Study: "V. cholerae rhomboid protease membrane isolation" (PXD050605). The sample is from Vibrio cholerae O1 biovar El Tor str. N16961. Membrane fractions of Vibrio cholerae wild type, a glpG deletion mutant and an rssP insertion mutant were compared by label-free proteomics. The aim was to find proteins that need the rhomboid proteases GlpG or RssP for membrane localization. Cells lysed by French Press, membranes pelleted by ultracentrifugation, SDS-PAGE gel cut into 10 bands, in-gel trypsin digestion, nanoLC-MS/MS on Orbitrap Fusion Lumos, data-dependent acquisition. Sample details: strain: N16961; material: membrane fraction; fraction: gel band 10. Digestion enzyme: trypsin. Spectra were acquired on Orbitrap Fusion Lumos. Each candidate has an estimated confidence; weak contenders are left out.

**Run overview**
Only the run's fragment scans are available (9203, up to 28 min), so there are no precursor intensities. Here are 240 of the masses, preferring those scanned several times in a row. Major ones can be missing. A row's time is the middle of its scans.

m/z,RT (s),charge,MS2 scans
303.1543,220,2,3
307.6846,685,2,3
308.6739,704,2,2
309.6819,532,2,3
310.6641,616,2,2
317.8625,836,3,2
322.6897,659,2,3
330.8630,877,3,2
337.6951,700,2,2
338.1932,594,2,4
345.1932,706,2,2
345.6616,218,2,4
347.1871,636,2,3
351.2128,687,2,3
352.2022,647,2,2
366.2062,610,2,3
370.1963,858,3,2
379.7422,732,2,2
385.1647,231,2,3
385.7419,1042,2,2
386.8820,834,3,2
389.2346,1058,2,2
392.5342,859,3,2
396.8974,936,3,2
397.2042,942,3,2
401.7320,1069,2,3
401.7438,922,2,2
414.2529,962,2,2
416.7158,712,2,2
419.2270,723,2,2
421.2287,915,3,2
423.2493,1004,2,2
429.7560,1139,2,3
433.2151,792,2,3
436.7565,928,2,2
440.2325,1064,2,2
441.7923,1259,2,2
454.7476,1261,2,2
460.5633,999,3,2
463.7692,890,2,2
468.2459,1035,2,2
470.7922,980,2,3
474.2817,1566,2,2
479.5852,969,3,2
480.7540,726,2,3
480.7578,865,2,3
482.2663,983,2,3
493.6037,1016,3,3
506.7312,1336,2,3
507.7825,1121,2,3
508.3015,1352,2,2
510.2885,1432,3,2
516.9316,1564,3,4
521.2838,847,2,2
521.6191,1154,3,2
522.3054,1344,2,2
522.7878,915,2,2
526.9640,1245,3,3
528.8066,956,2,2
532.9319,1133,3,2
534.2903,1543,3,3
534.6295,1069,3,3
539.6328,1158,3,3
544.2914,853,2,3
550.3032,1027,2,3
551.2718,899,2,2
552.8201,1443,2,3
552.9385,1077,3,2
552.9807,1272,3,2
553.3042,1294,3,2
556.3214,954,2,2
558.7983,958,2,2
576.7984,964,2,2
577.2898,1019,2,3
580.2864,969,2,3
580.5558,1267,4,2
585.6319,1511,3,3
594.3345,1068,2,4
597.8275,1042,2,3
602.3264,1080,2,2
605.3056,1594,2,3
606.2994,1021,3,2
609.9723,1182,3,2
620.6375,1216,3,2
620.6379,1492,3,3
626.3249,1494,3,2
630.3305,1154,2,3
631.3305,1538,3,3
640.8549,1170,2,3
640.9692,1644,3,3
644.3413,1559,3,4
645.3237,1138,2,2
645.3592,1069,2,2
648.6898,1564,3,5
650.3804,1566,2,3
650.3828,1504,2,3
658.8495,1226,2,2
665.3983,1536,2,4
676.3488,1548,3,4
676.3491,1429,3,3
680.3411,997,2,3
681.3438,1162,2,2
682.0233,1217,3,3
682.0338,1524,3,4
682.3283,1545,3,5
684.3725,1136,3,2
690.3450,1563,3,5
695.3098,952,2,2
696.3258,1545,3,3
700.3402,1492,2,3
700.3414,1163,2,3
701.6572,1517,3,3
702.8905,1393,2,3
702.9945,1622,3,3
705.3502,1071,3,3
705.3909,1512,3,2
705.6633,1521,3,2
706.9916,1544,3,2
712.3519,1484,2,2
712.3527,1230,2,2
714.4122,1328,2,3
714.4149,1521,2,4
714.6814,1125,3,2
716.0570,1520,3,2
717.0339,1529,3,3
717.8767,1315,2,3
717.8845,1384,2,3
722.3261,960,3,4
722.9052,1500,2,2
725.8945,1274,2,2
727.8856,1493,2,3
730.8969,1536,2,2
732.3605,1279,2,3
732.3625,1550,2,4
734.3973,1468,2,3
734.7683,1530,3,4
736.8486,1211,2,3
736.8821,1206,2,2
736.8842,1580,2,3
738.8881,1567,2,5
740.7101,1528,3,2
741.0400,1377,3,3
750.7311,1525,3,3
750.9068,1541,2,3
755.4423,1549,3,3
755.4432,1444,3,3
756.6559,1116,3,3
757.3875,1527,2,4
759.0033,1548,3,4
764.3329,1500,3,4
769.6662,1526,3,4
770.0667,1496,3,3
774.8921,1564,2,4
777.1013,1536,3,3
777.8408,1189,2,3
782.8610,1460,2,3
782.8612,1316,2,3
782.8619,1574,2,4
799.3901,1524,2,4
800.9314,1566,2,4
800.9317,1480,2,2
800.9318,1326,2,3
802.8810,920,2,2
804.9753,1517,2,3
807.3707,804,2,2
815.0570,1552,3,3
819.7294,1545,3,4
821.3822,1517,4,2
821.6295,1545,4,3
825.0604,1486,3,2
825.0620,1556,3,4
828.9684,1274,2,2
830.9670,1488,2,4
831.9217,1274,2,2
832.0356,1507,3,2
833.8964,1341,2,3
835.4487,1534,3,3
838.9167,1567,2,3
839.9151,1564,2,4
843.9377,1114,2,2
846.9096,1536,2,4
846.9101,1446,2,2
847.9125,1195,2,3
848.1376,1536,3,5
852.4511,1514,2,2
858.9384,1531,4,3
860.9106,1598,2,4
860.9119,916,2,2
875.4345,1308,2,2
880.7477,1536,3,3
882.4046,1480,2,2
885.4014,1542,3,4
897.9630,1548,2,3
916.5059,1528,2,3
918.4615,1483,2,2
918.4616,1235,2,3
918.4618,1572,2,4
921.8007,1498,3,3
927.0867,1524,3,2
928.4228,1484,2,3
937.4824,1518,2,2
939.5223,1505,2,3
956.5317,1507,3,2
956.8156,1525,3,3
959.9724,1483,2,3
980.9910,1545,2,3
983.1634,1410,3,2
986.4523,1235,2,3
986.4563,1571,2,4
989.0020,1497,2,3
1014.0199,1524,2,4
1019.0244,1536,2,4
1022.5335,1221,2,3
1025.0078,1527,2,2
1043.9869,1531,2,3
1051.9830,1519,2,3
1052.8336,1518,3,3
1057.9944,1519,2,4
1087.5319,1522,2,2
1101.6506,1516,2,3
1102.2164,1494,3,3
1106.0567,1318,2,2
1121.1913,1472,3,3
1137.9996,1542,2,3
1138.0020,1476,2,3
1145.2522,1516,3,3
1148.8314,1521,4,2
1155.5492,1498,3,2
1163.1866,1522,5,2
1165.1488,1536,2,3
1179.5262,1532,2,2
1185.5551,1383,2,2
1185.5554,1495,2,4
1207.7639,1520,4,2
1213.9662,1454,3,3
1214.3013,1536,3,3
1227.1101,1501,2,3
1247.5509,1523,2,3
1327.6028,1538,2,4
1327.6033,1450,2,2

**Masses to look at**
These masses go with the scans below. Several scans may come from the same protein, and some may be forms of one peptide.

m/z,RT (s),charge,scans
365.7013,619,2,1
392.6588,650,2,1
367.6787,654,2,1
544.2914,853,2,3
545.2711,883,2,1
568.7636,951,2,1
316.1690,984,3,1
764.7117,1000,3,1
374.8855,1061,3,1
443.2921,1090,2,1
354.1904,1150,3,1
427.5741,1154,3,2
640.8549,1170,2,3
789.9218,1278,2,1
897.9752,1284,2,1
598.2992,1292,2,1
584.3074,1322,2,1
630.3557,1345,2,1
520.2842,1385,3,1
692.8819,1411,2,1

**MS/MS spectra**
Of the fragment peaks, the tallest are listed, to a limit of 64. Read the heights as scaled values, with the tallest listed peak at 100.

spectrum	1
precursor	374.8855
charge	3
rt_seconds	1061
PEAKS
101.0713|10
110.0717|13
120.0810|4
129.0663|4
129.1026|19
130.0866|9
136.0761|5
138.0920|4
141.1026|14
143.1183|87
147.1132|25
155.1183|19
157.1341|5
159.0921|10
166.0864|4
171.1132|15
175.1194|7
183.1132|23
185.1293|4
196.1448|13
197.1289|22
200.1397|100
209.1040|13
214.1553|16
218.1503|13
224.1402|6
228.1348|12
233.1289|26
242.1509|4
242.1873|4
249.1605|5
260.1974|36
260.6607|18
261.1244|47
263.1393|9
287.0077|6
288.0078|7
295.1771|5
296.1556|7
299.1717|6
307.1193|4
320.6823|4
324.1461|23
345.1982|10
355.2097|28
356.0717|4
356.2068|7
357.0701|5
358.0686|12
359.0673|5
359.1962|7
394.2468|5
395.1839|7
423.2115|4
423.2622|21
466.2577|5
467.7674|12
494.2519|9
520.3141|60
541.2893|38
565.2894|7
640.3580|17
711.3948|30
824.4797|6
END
Candidate: AVQLAVWHAK
ID confidence: 0.99
Protein: Universal stress protein (VC_0428, Q9KUT7)
Peak annotations: 101.0713 -> immonium Q | 110.0717 -> immonium H | 129.1026 -> y1-H2O | 130.0866 -> y1-NH3 | 143.1183 -> a2 | 147.1132 -> y1 | 159.0921 -> immonium W | 171.1132 -> b2 | 200.1397 -> y2-H2O | 218.1503 -> y2 | 299.1717 -> b3 | 320.6823 -> y5 2+ | 355.2097 -> y3 | 394.2468 -> b4-H2O | 395.1839 -> internal-WHA | 423.2115 -> internal-VWH | 494.2519 -> internal-AVWH | 541.2893 -> y4 | 640.3580 -> y5 | 711.3948 -> y6 | 824.4797 -> y7

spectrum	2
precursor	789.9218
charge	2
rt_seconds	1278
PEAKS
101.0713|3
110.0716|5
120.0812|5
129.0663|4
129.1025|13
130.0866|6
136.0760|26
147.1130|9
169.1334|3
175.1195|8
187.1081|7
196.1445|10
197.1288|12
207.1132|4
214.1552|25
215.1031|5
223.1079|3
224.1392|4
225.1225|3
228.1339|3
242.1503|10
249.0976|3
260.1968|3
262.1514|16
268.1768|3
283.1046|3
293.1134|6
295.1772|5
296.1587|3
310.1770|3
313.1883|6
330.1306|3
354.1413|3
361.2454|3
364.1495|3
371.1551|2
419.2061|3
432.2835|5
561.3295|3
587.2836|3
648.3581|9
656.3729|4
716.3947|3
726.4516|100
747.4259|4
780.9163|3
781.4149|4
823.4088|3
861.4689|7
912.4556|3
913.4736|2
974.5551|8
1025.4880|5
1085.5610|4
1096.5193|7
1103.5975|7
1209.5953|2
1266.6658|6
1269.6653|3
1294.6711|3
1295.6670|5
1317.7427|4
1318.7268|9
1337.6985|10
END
Candidate: QIAYELNVSEATIK
ID confidence: 0.99
Protein: Transcriptional regulator, LuxR family (VC_2702, Q9KNN0)
Peak annotations: 101.0713 -> a1 | 129.1025 -> y1-H2O | 130.0866 -> y1-NH3 | 136.0760 -> immonium Y | 147.1130 -> y1 | 214.1552 -> a2 | 224.1392 -> b2-H2O | 225.1225 -> b2-NH3 | 242.1503 -> b2 | 260.1968 -> y2 | 295.1772 -> b3-H2O | 296.1587 -> b3-NH3 | 313.1883 -> b3 | 361.2454 -> y3 | 364.1495 -> internal-AYE | 432.2835 -> y4 | 561.3295 -> y5 | 587.2836 -> b5-H2O | 648.3581 -> y6 | 747.4259 -> y7 | 780.9163 -> precursor-H2O 2+ | 781.4149 -> precursor-NH3 2+ | 861.4689 -> y8 | 913.4736 -> b8-H2O | 974.5551 -> y9 | 1103.5975 -> y10 | 1266.6658 -> y11 | 1337.6985 -> y12

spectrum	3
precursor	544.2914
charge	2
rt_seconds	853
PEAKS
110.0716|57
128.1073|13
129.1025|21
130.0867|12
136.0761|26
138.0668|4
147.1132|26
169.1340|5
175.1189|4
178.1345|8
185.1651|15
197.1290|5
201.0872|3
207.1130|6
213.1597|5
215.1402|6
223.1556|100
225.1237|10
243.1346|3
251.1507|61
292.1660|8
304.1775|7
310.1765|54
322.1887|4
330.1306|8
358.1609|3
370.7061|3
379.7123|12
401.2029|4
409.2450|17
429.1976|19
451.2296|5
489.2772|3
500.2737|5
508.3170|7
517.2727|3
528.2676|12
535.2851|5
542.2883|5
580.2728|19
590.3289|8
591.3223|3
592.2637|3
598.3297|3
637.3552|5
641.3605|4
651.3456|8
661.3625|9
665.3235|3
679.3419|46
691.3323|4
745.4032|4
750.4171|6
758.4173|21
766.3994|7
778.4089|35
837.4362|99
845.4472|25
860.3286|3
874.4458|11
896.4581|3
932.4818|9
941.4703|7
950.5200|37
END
Candidate: HIAEEVVYK
ID confidence: 0.99
Protein: Universal stress protein (VC_0428, Q9KUT7)
Peak annotations: 110.0716 -> immonium H | 129.1025 -> y1-H2O | 130.0867 -> y1-NH3 | 136.0761 -> immonium Y | 147.1132 -> y1 | 201.0872 -> internal-AE | 223.1556 -> a2 | 251.1507 -> b2 | 292.1660 -> y2-H2O | 304.1775 -> b3-H2O | 310.1765 -> y2 | 322.1887 -> b3 | 330.1306 -> internal-AEE | 358.1609 -> internal-EEV | 409.2450 -> y3 | 429.1976 -> internal-AEEV | 451.2296 -> b4 | 508.3170 -> y4 | 535.2851 -> precursor-H2O 2+ | 580.2728 -> b5 | 637.3552 -> y5 | 651.3456 -> a6 | 679.3419 -> b6 | 750.4171 -> a7 | 766.3994 -> y6 | 778.4089 -> b7 | 837.4362 -> y7 | 941.4703 -> b8 | 950.5200 -> y8

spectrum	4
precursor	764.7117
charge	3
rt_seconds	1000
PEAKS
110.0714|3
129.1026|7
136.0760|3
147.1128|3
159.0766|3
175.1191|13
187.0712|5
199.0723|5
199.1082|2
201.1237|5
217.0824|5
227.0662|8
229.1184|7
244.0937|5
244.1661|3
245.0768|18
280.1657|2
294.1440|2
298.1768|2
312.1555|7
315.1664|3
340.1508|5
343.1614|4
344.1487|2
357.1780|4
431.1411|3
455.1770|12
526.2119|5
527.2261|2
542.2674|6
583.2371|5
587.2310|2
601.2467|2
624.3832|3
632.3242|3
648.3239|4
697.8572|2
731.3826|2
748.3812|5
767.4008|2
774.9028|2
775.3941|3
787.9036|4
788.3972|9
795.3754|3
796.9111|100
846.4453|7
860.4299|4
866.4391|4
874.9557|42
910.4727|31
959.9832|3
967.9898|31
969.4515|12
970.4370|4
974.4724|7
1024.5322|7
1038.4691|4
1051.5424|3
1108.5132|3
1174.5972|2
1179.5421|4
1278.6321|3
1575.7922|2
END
Candidate: EDIDAGVPTVVARPNSEHTER
ID confidence: 0.99
Protein: Iron-sulfur cluster carrier protein (VC_1037, Q9KT68)
Peak annotations: 110.0714 -> immonium H | 159.0766 -> internal-DA-CO | 175.1191 -> y1 | 187.0712 -> internal-DA | 199.1082 -> internal-PT | 201.1237 -> internal-TV | 217.0824 -> a2 | 227.0662 -> b2-H2O | 229.1184 -> internal-DI | 244.0937 -> internal-DAG | 245.0768 -> b2 | 280.1657 -> internal-VPT-H2O | 298.1768 -> internal-VPT | 340.1508 -> b3-H2O | 343.1614 -> internal-DAGV | 357.1780 -> internal-IDAG | 455.1770 -> b4-H2O | 526.2119 -> b5-H2O | 542.2674 -> y4 | 583.2371 -> b6-H2O | 601.2467 -> b6 | 624.3832 -> internal-PTVVAR | 648.3239 -> y11 2+ | 697.8572 -> y12 2+ | 748.3812 -> y13 2+ | 787.9036 -> y14-H2O 2+ | 788.3972 -> y14-NH3 2+ | 796.9111 -> y14 2+ | 846.4453 -> y15 2+ | 866.4391 -> y16-NH3 2+ | 874.9557 -> y16 2+ | 910.4727 -> y17 2+ | 967.9898 -> y18 2+ | 1024.5322 -> y19 2+ | 1108.5132 -> y9-NH3 | 1179.5421 -> y10-NH3 | 1278.6321 -> y11-NH3 | 1575.7922 -> y14-NH3

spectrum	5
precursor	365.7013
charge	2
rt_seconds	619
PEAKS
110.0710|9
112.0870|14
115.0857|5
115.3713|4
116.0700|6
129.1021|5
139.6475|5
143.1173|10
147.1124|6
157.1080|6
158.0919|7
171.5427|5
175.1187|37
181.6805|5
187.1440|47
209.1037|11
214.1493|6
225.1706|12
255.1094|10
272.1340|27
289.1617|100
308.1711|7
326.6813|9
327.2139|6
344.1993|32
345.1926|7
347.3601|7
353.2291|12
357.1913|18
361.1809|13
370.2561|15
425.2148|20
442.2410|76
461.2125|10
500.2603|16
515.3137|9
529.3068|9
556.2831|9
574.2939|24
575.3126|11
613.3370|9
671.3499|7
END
Candidate: unassigned

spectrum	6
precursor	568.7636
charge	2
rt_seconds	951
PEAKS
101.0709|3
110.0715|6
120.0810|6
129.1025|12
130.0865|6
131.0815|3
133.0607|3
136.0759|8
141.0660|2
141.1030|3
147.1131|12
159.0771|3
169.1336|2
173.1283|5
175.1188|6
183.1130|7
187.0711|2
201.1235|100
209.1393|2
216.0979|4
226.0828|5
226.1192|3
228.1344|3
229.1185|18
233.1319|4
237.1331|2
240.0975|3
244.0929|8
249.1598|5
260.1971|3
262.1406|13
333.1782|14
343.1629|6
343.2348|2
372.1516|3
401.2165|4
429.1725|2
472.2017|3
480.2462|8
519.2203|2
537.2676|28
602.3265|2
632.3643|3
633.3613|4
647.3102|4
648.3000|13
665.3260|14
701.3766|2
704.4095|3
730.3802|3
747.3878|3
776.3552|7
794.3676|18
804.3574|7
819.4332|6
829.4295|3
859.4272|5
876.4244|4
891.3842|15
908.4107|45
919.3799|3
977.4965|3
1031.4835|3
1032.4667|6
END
Candidate: DLNEQGFADK
ID confidence: 0.99
Protein: Universal stress protein (VC_0428, Q9KUT7)
Peak annotations: 101.0709 -> immonium Q | 120.0810 -> immonium F | 129.1025 -> y1-H2O | 130.0865 -> y1-NH3 | 147.1131 -> y1 | 159.0771 -> internal-AD-CO | 187.0711 -> internal-AD | 201.1235 -> a2 | 216.0979 -> internal-NE-CO | 226.0828 -> internal-NE-H2O | 228.1344 -> internal-LN | 229.1185 -> b2 | 244.0929 -> internal-NE | 262.1406 -> y2 | 333.1782 -> y3 | 343.1629 -> b3 | 372.1516 -> internal-NEQ | 429.1725 -> internal-NEQG | 472.2017 -> b4 | 480.2462 -> y4 | 537.2676 -> y5 | 647.3102 -> y6-H2O | 648.3000 -> y6-NH3 | 665.3260 -> y6 | 776.3552 -> y7-H2O | 794.3676 -> y7 | 804.3574 -> b7 | 891.3842 -> y8-NH3 | 908.4107 -> y8

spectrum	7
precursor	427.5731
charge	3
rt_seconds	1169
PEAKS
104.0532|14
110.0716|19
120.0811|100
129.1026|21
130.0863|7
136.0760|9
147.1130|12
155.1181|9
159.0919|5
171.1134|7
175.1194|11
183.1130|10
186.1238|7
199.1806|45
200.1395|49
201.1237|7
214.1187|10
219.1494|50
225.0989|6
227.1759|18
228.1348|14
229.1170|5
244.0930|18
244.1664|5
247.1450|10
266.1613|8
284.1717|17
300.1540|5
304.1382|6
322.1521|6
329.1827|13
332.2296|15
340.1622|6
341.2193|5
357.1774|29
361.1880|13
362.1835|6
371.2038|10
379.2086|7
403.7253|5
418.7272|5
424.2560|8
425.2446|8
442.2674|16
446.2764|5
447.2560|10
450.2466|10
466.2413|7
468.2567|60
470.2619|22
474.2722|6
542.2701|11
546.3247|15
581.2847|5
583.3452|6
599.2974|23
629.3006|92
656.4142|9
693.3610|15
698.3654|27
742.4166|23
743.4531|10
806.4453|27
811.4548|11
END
Candidate: LGADLIVMPSHK
ID confidence: 0.99
Protein: Universal stress protein (VC_0428, Q9KUT7)
Peak annotations: 104.0532 -> immonium M | 110.0716 -> immonium H | 129.1026 -> y1-H2O | 130.0863 -> y1-NH3 | 147.1130 -> y1 | 171.1134 -> b2 | 244.0930 -> internal-GAD | 266.1613 -> y2-H2O | 284.1717 -> y2 | 300.1540 -> y5 2+ | 304.1382 -> internal-PSH-H2O | 322.1521 -> internal-PSH | 329.1827 -> a4 | 357.1774 -> b4 | 371.2038 -> y3 | 442.2674 -> a5 | 450.2466 -> y4-H2O | 468.2567 -> y4 | 470.2619 -> b5 | 581.2847 -> y5-H2O | 583.3452 -> b6 | 599.2974 -> y5 | 698.3654 -> y6 | 811.4548 -> y7
Looks chimeric with: FVNILM(ox)VDGKK/3 at m/z 427.24, with 247.1450 -> b2 | 332.2296 -> y3 | 361.1880 -> b3 | 447.2560 -> y4 | 474.2722 -> b4 | 546.3247 -> y5 | 693.3610 -> y6 | 806.4453 -> y7

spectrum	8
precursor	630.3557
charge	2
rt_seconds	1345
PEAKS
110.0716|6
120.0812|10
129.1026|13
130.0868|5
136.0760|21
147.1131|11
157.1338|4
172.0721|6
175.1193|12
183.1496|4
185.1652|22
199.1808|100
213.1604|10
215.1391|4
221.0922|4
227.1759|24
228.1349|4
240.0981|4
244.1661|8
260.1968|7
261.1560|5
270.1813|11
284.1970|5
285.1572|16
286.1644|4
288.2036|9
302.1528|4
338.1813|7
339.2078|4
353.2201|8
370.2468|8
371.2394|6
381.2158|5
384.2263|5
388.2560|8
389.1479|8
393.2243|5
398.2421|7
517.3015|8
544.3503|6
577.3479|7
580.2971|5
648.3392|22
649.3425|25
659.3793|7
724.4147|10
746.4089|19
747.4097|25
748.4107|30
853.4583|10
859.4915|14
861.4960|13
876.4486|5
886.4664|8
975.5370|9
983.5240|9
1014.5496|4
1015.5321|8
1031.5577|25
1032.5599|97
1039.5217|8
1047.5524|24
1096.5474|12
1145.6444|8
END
Candidate: VLGMLSDGLLNK
ID confidence: 0.99
Protein: Transcriptional regulator, LuxR family (VC_2702, Q9KNN0)
Peak annotations: 129.1026 -> y1-H2O | 130.0868 -> y1-NH3 | 147.1131 -> y1 | 185.1652 -> a2 | 213.1604 -> b2 | 261.1560 -> y2 | 270.1813 -> b3 | 544.3503 -> y5 | 659.3793 -> y6 | 746.4089 -> y7 | 859.4915 -> y8 | 886.4664 -> b9 | 1047.5524 -> y10
Looks chimeric with: LIGNLVMEQLK/2 at m/z 629.37, with 227.1759 -> b2 | 260.1968 -> y2 | 284.1970 -> b3 | 388.2560 -> y3 | 398.2421 -> b4 | 517.3015 -> y4 | 648.3392 -> y5 | 747.4097 -> y6 | 1031.5577 -> y9

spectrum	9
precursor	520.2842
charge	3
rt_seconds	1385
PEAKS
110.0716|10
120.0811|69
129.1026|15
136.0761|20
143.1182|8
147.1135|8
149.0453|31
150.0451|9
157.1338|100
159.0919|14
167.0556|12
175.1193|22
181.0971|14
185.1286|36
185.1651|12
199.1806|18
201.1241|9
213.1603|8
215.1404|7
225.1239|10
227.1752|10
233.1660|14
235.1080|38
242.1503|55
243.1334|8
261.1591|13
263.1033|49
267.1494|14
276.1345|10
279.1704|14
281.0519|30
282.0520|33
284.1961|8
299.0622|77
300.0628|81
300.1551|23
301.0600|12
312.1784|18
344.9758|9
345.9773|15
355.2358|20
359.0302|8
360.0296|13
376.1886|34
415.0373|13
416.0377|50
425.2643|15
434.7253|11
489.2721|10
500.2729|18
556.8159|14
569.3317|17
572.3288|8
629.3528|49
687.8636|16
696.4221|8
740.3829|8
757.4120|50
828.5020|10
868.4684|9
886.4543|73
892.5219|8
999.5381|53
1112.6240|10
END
Candidate: ALDFLLEQGFIHR
ID confidence: 0.99
Protein: Ferric uptake regulation protein (zur, A0A1V9M5Z0)
Peak annotations: 110.0716 -> immonium H | 120.0811 -> immonium F | 157.1338 -> a2 | 175.1193 -> y1 | 185.1286 -> b2 | 199.1806 -> internal-LL-CO | 215.1404 -> internal-LE-CO | 225.1239 -> internal-LE-H2O | 227.1752 -> internal-LL | 233.1660 -> internal-FL-CO | 235.1080 -> internal-DF-CO | 243.1334 -> internal-LE | 261.1591 -> internal-FL | 263.1033 -> internal-DF | 300.1551 -> b3 | 312.1784 -> y2 | 376.1886 -> internal-LDF | 425.2643 -> y3 | 434.7253 -> y7-H2O 2+ | 489.2721 -> internal-LDFL | 500.2729 -> y8 2+ | 556.8159 -> y9 2+ | 572.3288 -> y4 | 629.3528 -> y5 | 687.8636 -> y11 2+ | 740.3829 -> y6-NH3 | 757.4120 -> y6 | 886.4543 -> y7 | 999.5381 -> y8 | 1112.6240 -> y9

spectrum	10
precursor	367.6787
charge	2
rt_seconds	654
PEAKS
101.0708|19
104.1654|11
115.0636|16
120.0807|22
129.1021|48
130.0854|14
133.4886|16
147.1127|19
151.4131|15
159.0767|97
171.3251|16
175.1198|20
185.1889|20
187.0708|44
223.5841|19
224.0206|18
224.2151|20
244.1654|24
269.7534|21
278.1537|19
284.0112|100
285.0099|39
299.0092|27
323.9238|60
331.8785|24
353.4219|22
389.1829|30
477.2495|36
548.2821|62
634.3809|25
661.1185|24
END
Candidate: DAAAQMK
ID confidence: 0.98
Protein: Universal stress protein (VC_0428, Q9KUT7)
Peak annotations: 101.0708 -> immonium Q | 129.1021 -> y1-H2O | 130.0854 -> y1-NH3 | 147.1127 -> y1 | 159.0767 -> a2 | 187.0708 -> b2 | 278.1537 -> y2 | 389.1829 -> y3-NH3 | 477.2495 -> y4 | 548.2821 -> y5

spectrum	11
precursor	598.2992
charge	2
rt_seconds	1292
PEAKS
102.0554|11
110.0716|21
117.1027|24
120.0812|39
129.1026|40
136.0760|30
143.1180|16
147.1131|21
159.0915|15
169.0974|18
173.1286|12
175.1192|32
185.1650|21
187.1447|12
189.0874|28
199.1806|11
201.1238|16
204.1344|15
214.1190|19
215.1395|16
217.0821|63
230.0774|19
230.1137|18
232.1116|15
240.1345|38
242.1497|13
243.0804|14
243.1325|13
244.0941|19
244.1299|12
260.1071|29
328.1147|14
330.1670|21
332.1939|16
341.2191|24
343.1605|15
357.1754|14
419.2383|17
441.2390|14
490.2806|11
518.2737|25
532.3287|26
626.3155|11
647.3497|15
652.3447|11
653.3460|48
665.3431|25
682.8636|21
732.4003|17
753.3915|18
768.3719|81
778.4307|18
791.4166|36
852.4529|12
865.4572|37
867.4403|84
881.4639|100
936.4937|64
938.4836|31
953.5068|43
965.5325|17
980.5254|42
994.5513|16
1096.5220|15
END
Candidate: VC(cam)ASLFWQGK
ID confidence: 0.99
Protein: Iron-sulfur cluster carrier protein (VC_1037, Q9KT68)
Peak annotations: 120.0812 -> immonium F | 129.1026 -> y1-H2O | 147.1131 -> y1 | 159.0915 -> immonium W | 204.1344 -> y2 | 232.1116 -> a2 | 260.1071 -> b2 | 332.1939 -> y3 | 518.2737 -> y4 | 665.3431 -> y5 | 778.4307 -> y6 | 865.4572 -> y7 | 936.4937 -> y8 | 1096.5220 -> y9

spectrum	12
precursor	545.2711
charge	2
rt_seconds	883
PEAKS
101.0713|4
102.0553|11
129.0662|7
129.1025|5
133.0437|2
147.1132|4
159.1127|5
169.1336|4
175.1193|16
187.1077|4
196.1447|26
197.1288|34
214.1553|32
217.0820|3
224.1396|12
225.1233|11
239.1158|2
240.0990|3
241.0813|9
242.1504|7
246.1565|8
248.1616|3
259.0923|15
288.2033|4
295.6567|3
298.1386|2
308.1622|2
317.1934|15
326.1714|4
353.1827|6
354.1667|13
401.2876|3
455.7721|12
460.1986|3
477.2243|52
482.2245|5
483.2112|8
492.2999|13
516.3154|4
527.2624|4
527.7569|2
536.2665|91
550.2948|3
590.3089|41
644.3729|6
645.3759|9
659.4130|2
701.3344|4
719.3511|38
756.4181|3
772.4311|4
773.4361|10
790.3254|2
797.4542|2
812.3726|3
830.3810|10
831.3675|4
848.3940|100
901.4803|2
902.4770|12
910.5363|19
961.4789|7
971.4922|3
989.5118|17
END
Candidate: QIEEIC(cam)AAR
ID confidence: 0.99
Protein: Ferric uptake regulation protein (zur, A0A1V9M5Z0)
Peak annotations: 101.0713 -> a1 | 102.0553 -> immonium E | 133.0437 -> immonium C(cam) | 175.1193 -> y1 | 214.1553 -> a2 | 224.1396 -> b2-H2O | 225.1233 -> b2-NH3 | 239.1158 -> y4 2+ | 241.0813 -> internal-EE-H2O | 242.1504 -> b2 | 246.1565 -> y2 | 259.0923 -> internal-EE | 295.6567 -> y5 2+ | 317.1934 -> y3 | 353.1827 -> b3-H2O | 354.1667 -> b3-NH3 | 460.1986 -> y4-NH3 | 477.2243 -> y4 | 482.2245 -> b4-H2O | 483.2112 -> b4-NH3 | 536.2665 -> precursor-H2O 2+ | 590.3089 -> y5 | 701.3344 -> y6-H2O | 719.3511 -> y6 | 830.3810 -> y7-H2O | 831.3675 -> y7-NH3 | 848.3940 -> y7 | 961.4789 -> y8
Looks chimeric with: VSEQQDIIR/2 at m/z 544.29, with 187.1077 -> b2 | 288.2033 -> y2 | 401.2876 -> y3 | 516.3154 -> y4 | 644.3729 -> y5 | 772.4311 -> y6 | 901.4803 -> y7

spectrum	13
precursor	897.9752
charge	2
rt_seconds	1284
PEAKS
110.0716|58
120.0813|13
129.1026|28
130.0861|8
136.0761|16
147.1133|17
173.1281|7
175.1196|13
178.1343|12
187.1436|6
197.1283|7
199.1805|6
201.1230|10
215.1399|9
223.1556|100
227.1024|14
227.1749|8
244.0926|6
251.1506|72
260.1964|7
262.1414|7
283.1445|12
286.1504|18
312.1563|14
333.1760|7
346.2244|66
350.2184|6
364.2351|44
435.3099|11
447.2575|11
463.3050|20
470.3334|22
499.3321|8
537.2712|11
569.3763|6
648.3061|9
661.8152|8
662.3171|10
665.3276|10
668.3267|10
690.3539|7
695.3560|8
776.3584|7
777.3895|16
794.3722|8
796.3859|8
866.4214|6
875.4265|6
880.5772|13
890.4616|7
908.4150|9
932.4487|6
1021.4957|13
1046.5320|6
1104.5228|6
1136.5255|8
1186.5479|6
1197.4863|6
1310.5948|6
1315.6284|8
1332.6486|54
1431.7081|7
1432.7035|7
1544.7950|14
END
Compared with scan 6, this peptide measures about 658.42 Da heavier. The peaks in common include that scan's y1, y2, y3, y5, y6, y7 and y8.
Candidate: HILVPVDLNEQGFADK
ID confidence: 0.99
Protein: Universal stress protein (VC_0428, Q9KUT7)
Peak annotations: 110.0716 -> immonium H | 120.0813 -> immonium F | 129.1026 -> y1-H2O | 130.0861 -> y1-NH3 | 147.1133 -> y1 | 197.1283 -> internal-VP | 199.1805 -> internal-IL-CO | 223.1556 -> a2 | 227.1749 -> internal-IL | 244.0926 -> internal-NE | 251.1506 -> b2 | 262.1414 -> y2 | 312.1563 -> internal-PVD | 333.1760 -> y3 | 346.2244 -> b3-H2O | 364.2351 -> b3 | 435.3099 -> a4 | 463.3050 -> b4 | 537.2712 -> y5 | 648.3061 -> y6-NH3 | 665.3276 -> y6 | 668.3267 -> internal-PVDLNE | 776.3584 -> y7-H2O | 794.3722 -> y7 | 908.4150 -> y8 | 1021.4957 -> y9 | 1136.5255 -> y10 | 1315.6284 -> y12-NH3 | 1332.6486 -> y12 | 1431.7081 -> y13 | 1432.7035 -> y13 isotope | 1544.7950 -> y14

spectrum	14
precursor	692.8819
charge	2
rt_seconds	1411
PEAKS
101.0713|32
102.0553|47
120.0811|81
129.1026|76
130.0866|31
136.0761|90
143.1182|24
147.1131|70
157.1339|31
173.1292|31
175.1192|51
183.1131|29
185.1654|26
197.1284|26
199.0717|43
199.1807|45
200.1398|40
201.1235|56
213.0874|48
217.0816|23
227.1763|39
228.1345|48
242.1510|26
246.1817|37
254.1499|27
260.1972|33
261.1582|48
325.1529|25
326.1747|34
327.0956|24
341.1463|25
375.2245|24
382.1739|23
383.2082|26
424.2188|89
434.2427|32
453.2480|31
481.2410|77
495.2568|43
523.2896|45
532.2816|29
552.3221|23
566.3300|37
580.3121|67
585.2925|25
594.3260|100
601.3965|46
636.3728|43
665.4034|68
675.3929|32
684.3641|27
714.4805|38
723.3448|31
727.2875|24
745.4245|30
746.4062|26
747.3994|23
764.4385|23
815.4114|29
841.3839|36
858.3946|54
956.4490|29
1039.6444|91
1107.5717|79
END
Candidate: ESEPDLLLLDLK
ID confidence: 0.99
Protein: Transcriptional regulator, LuxR family (VC_2702, Q9KNN0)
Peak annotations: 102.0553 -> a1 | 129.1026 -> y1-H2O | 130.0866 -> y1-NH3 | 147.1131 -> y1 | 199.0717 -> b2-H2O | 217.0816 -> b2 | 260.1972 -> y2 | 326.1747 -> internal-PDL | 375.2245 -> y3 | 601.3965 -> y5 | 684.3641 -> precursor-NH3 2+ | 714.4805 -> y6 | 1039.6444 -> y9 | 1107.5717 -> b10-H2O

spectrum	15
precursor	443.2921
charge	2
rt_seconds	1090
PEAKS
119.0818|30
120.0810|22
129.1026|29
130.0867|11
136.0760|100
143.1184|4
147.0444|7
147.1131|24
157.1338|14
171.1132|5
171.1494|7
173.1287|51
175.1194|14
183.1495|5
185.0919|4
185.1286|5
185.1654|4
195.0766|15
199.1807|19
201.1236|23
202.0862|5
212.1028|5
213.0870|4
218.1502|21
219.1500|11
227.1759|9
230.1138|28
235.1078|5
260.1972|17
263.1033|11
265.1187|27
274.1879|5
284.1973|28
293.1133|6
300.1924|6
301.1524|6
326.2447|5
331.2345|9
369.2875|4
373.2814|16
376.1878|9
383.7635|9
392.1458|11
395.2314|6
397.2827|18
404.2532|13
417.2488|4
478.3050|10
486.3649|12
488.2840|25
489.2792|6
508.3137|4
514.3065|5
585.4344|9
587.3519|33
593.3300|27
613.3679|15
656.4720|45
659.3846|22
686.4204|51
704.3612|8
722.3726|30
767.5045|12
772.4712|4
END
Candidate: TQAVILLK
ID confidence: 0.99
Protein: Transcriptional regulator, LuxR family (VC_2702, Q9KNN0)
Peak annotations: 129.1026 -> y1-H2O | 130.0867 -> y1-NH3 | 147.1131 -> y1 | 212.1028 -> b2-H2O | 213.0870 -> b2-NH3 | 230.1138 -> b2 | 260.1972 -> y2 | 301.1524 -> b3 | 373.2814 -> y3 | 486.3649 -> y4 | 585.4344 -> y5 | 656.4720 -> y6 | 767.5045 -> y7-NH3
Looks chimeric with: SIVVAIER/2 at m/z 443.77, with 175.1194 -> y1 | 201.1236 -> b2 | 300.1924 -> b3 | 417.2488 -> y3 | 488.2840 -> y4 | 587.3519 -> y5 | 686.4204 -> y6

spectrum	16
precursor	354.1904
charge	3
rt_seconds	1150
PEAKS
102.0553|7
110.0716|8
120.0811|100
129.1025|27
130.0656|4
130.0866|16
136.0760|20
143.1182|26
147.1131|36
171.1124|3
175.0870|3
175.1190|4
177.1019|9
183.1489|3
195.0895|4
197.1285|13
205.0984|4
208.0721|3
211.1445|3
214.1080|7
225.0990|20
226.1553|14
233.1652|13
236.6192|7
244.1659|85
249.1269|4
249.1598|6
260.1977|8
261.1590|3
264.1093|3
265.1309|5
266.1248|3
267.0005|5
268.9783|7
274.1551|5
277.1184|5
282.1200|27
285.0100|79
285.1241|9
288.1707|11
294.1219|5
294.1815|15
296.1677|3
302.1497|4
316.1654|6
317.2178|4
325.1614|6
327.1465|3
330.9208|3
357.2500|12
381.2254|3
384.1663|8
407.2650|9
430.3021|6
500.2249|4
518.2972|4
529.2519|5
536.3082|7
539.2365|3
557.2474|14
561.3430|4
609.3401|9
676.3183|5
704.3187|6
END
Candidate: SHGAFGFIPK
ID confidence: 0.99
Protein: Transcriptional regulator, LuxR family (VC_2702, Q9KNN0)
Peak annotations: 110.0716 -> immonium H | 120.0811 -> immonium F | 129.1025 -> y1-H2O | 130.0866 -> y1-NH3 | 147.1131 -> y1 | 177.1019 -> internal-FG-CO | 183.1489 -> internal-IP-CO | 195.0895 -> internal-HG | 205.0984 -> internal-FG | 211.1445 -> internal-IP | 225.0990 -> b2 | 226.1553 -> y2-H2O | 233.1652 -> internal-FI-CO | 244.1659 -> y2 | 261.1590 -> internal-FI | 264.1093 -> b3-H2O | 266.1248 -> internal-HGA | 282.1200 -> b3 | 357.2500 -> y3 | 500.2249 -> b5 | 529.2519 -> a6 | 539.2365 -> b6-H2O | 557.2474 -> b6 | 561.3430 -> y5 | 676.3183 -> a7 | 704.3187 -> b7

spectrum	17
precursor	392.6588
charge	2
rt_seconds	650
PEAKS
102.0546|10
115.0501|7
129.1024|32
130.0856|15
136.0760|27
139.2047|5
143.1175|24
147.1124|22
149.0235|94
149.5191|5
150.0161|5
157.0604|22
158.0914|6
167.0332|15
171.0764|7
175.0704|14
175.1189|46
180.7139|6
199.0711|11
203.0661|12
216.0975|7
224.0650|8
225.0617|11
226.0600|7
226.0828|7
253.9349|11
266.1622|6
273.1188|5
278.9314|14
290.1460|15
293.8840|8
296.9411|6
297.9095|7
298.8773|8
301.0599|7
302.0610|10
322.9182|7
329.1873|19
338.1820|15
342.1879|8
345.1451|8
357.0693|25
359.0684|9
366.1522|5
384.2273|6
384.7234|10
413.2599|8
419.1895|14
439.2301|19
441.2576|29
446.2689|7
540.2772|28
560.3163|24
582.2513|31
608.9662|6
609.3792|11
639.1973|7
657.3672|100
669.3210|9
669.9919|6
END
Candidate: unidentified

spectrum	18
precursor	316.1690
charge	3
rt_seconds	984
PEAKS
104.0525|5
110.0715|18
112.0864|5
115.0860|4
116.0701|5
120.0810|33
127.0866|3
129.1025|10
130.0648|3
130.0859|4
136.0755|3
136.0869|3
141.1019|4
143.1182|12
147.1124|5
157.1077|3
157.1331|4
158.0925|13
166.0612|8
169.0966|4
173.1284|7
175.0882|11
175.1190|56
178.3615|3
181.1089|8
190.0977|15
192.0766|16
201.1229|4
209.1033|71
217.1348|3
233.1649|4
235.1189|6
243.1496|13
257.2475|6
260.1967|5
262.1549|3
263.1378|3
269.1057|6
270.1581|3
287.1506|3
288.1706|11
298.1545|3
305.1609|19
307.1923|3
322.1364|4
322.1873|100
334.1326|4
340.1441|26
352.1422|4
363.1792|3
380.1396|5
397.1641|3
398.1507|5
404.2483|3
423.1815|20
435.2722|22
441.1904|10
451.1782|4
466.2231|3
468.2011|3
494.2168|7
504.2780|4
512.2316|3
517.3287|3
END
Candidate: AHMTAIFR
ID confidence: 0.99
Protein: Transcriptional regulator, LuxR family (VC_2702, Q9KNN0)
Peak annotations: 104.0525 -> immonium M | 110.0715 -> immonium H | 112.0864 -> immonium R-NH3 | 120.0810 -> immonium F | 157.1077 -> y1-H2O | 158.0925 -> y1-NH3 | 175.1190 -> y1 | 181.1089 -> a2 | 209.1033 -> b2 | 269.1057 -> internal-HM | 305.1609 -> y2-NH3 | 322.1364 -> b3-H2O | 322.1873 -> y2 | 340.1441 -> b3 | 423.1815 -> b4-H2O | 435.2722 -> y3 | 441.1904 -> b4 | 494.2168 -> b5-H2O | 512.2316 -> b5

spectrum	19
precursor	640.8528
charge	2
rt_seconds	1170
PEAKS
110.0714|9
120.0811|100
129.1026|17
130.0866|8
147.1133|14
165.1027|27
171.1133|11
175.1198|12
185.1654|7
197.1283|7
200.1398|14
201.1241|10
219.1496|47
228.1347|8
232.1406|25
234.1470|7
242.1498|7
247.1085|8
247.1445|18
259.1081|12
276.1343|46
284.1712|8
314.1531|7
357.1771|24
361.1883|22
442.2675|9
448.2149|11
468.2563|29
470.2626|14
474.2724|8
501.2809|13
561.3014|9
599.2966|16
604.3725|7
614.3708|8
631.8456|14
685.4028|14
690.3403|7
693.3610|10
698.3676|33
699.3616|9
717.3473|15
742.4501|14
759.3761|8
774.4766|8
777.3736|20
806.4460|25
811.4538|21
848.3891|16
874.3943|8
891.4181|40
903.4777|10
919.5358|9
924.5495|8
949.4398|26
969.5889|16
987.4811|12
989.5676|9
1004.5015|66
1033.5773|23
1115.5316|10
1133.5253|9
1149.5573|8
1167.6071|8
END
Same neutral mass as scan 7, at another charge and at about the same time. The peaks in common include that scan's b4, b5, y1, y2, y4, y5, y6 and y7.
Candidate: LGADLIVMPSHK
ID confidence: 0.99
Protein: Universal stress protein (VC_0428, Q9KUT7)
Peak annotations: 110.0714 -> immonium H | 129.1026 -> y1-H2O | 130.0866 -> y1-NH3 | 147.1133 -> y1 | 171.1133 -> b2 | 242.1498 -> b3 | 284.1712 -> y2 | 357.1771 -> b4 | 442.2675 -> a5 | 468.2563 -> y4 | 470.2626 -> b5 | 599.2966 -> y5 | 631.8456 -> precursor-H2O 2+ | 698.3676 -> y6 | 811.4538 -> y7 | 1167.6071 -> y11
Looks chimeric with: FDDSMALGAPTR/2 at m/z 640.80, with 175.1198 -> y1 | 501.2809 -> y5 | 685.4028 -> y7 | 903.4777 -> y9 | 1133.5253 -> y11

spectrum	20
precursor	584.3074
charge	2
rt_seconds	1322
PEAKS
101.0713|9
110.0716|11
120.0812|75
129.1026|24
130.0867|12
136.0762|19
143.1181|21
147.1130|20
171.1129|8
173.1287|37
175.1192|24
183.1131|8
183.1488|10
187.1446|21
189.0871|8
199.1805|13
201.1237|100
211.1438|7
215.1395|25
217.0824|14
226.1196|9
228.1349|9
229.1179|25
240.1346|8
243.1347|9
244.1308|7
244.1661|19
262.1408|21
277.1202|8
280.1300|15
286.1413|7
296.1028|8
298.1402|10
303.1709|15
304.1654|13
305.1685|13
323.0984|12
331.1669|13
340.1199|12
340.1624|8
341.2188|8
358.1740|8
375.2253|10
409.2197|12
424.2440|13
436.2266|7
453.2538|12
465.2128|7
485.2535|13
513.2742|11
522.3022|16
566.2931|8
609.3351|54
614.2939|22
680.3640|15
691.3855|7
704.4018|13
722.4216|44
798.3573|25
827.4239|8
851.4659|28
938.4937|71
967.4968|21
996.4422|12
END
Candidate: DLSELSLYAR via the M+1 peak
ID confidence: 0.90
Protein: YrdC-like domain-containing protein (VC_1178, Q9KSS8)
Peak annotations: 136.0762 -> immonium Y | 175.1192 -> y1 | 201.1237 -> a2 | 229.1179 -> b2 | 298.1402 -> b3-H2O | 305.1685 -> y5 2+ | 409.2197 -> y3 | 522.3022 -> y4 | 609.3351 -> y5 | 704.4018 -> y6-H2O | 722.4216 -> y6 | 851.4659 -> y7 | 938.4937 -> y8

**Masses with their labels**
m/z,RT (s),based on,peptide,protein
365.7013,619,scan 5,no label,-
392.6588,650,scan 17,no label,-
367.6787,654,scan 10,DAAAQMK,Universal stress protein (Q9KUT7)
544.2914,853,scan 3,HIAEEVVYK,Universal stress protein (Q9KUT7)
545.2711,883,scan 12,QIEEIC(cam)AAR,zur
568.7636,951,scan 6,DLNEQGFADK,Universal stress protein (Q9KUT7)
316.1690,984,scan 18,AHMTAIFR,"Transcriptional regulator, LuxR family (Q9KNN0)"
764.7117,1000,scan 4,EDIDAGVPTVVARPNSEHTER,Iron-sulfur cluster carrier protein (Q9KT68)
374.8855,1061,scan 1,AVQLAVWHAK,Universal stress protein (Q9KUT7)
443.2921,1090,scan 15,TQAVILLK,"Transcriptional regulator, LuxR family (Q9KNN0)"
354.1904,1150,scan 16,SHGAFGFIPK,"Transcriptional regulator, LuxR family (Q9KNN0)"
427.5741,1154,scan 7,LGADLIVMPSHK,Universal stress protein (Q9KUT7)
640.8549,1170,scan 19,LGADLIVMPSHK,Universal stress protein (Q9KUT7)
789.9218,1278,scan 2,QIAYELNVSEATIK,"Transcriptional regulator, LuxR family (Q9KNN0)"
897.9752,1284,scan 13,HILVPVDLNEQGFADK,Universal stress protein (Q9KUT7)
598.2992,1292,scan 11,VC(cam)ASLFWQGK,Iron-sulfur cluster carrier protein (Q9KT68)
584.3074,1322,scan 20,DLSELSLYAR via the M+1 peak,YrdC-like domain-containing protein (Q9KSS8)
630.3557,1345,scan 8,VLGMLSDGLLNK,"Transcriptional regulator, LuxR family (Q9KNN0)"
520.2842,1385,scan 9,ALDFLLEQGFIHR,zur
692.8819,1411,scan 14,ESEPDLLLLDLK,"Transcriptional regulator, LuxR family (Q9KNN0)"

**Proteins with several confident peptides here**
- Scans 1, 3, 6, 7, 10, 13 and 19: 6 peptides of Universal stress protein (VC_0428, Q9KUT7). These scans cover residues 4-29, 56-62, 76-84 and 103-114 of its 145 residues.
- Scans 2, 8, 14, 15, 16 and 18: 6 peptides of Transcriptional regulator, LuxR family (VC_2702, Q9KNN0). These scans cover residues 49-60, 99-108, 157-190 and 198-205 of its 209 residues.
- Scans 4 and 11: 2 peptides of Iron-sulfur cluster carrier protein (VC_1037, Q9KT68). These scans cover residues 333-353 and 361-370 of its 382 residues.
- Scans 9 and 12: 2 peptides of Ferric uptake regulation protein (zur, A0A1V9M5Z0). These scans cover residues 13-21 and 67-79 of its 155 residues.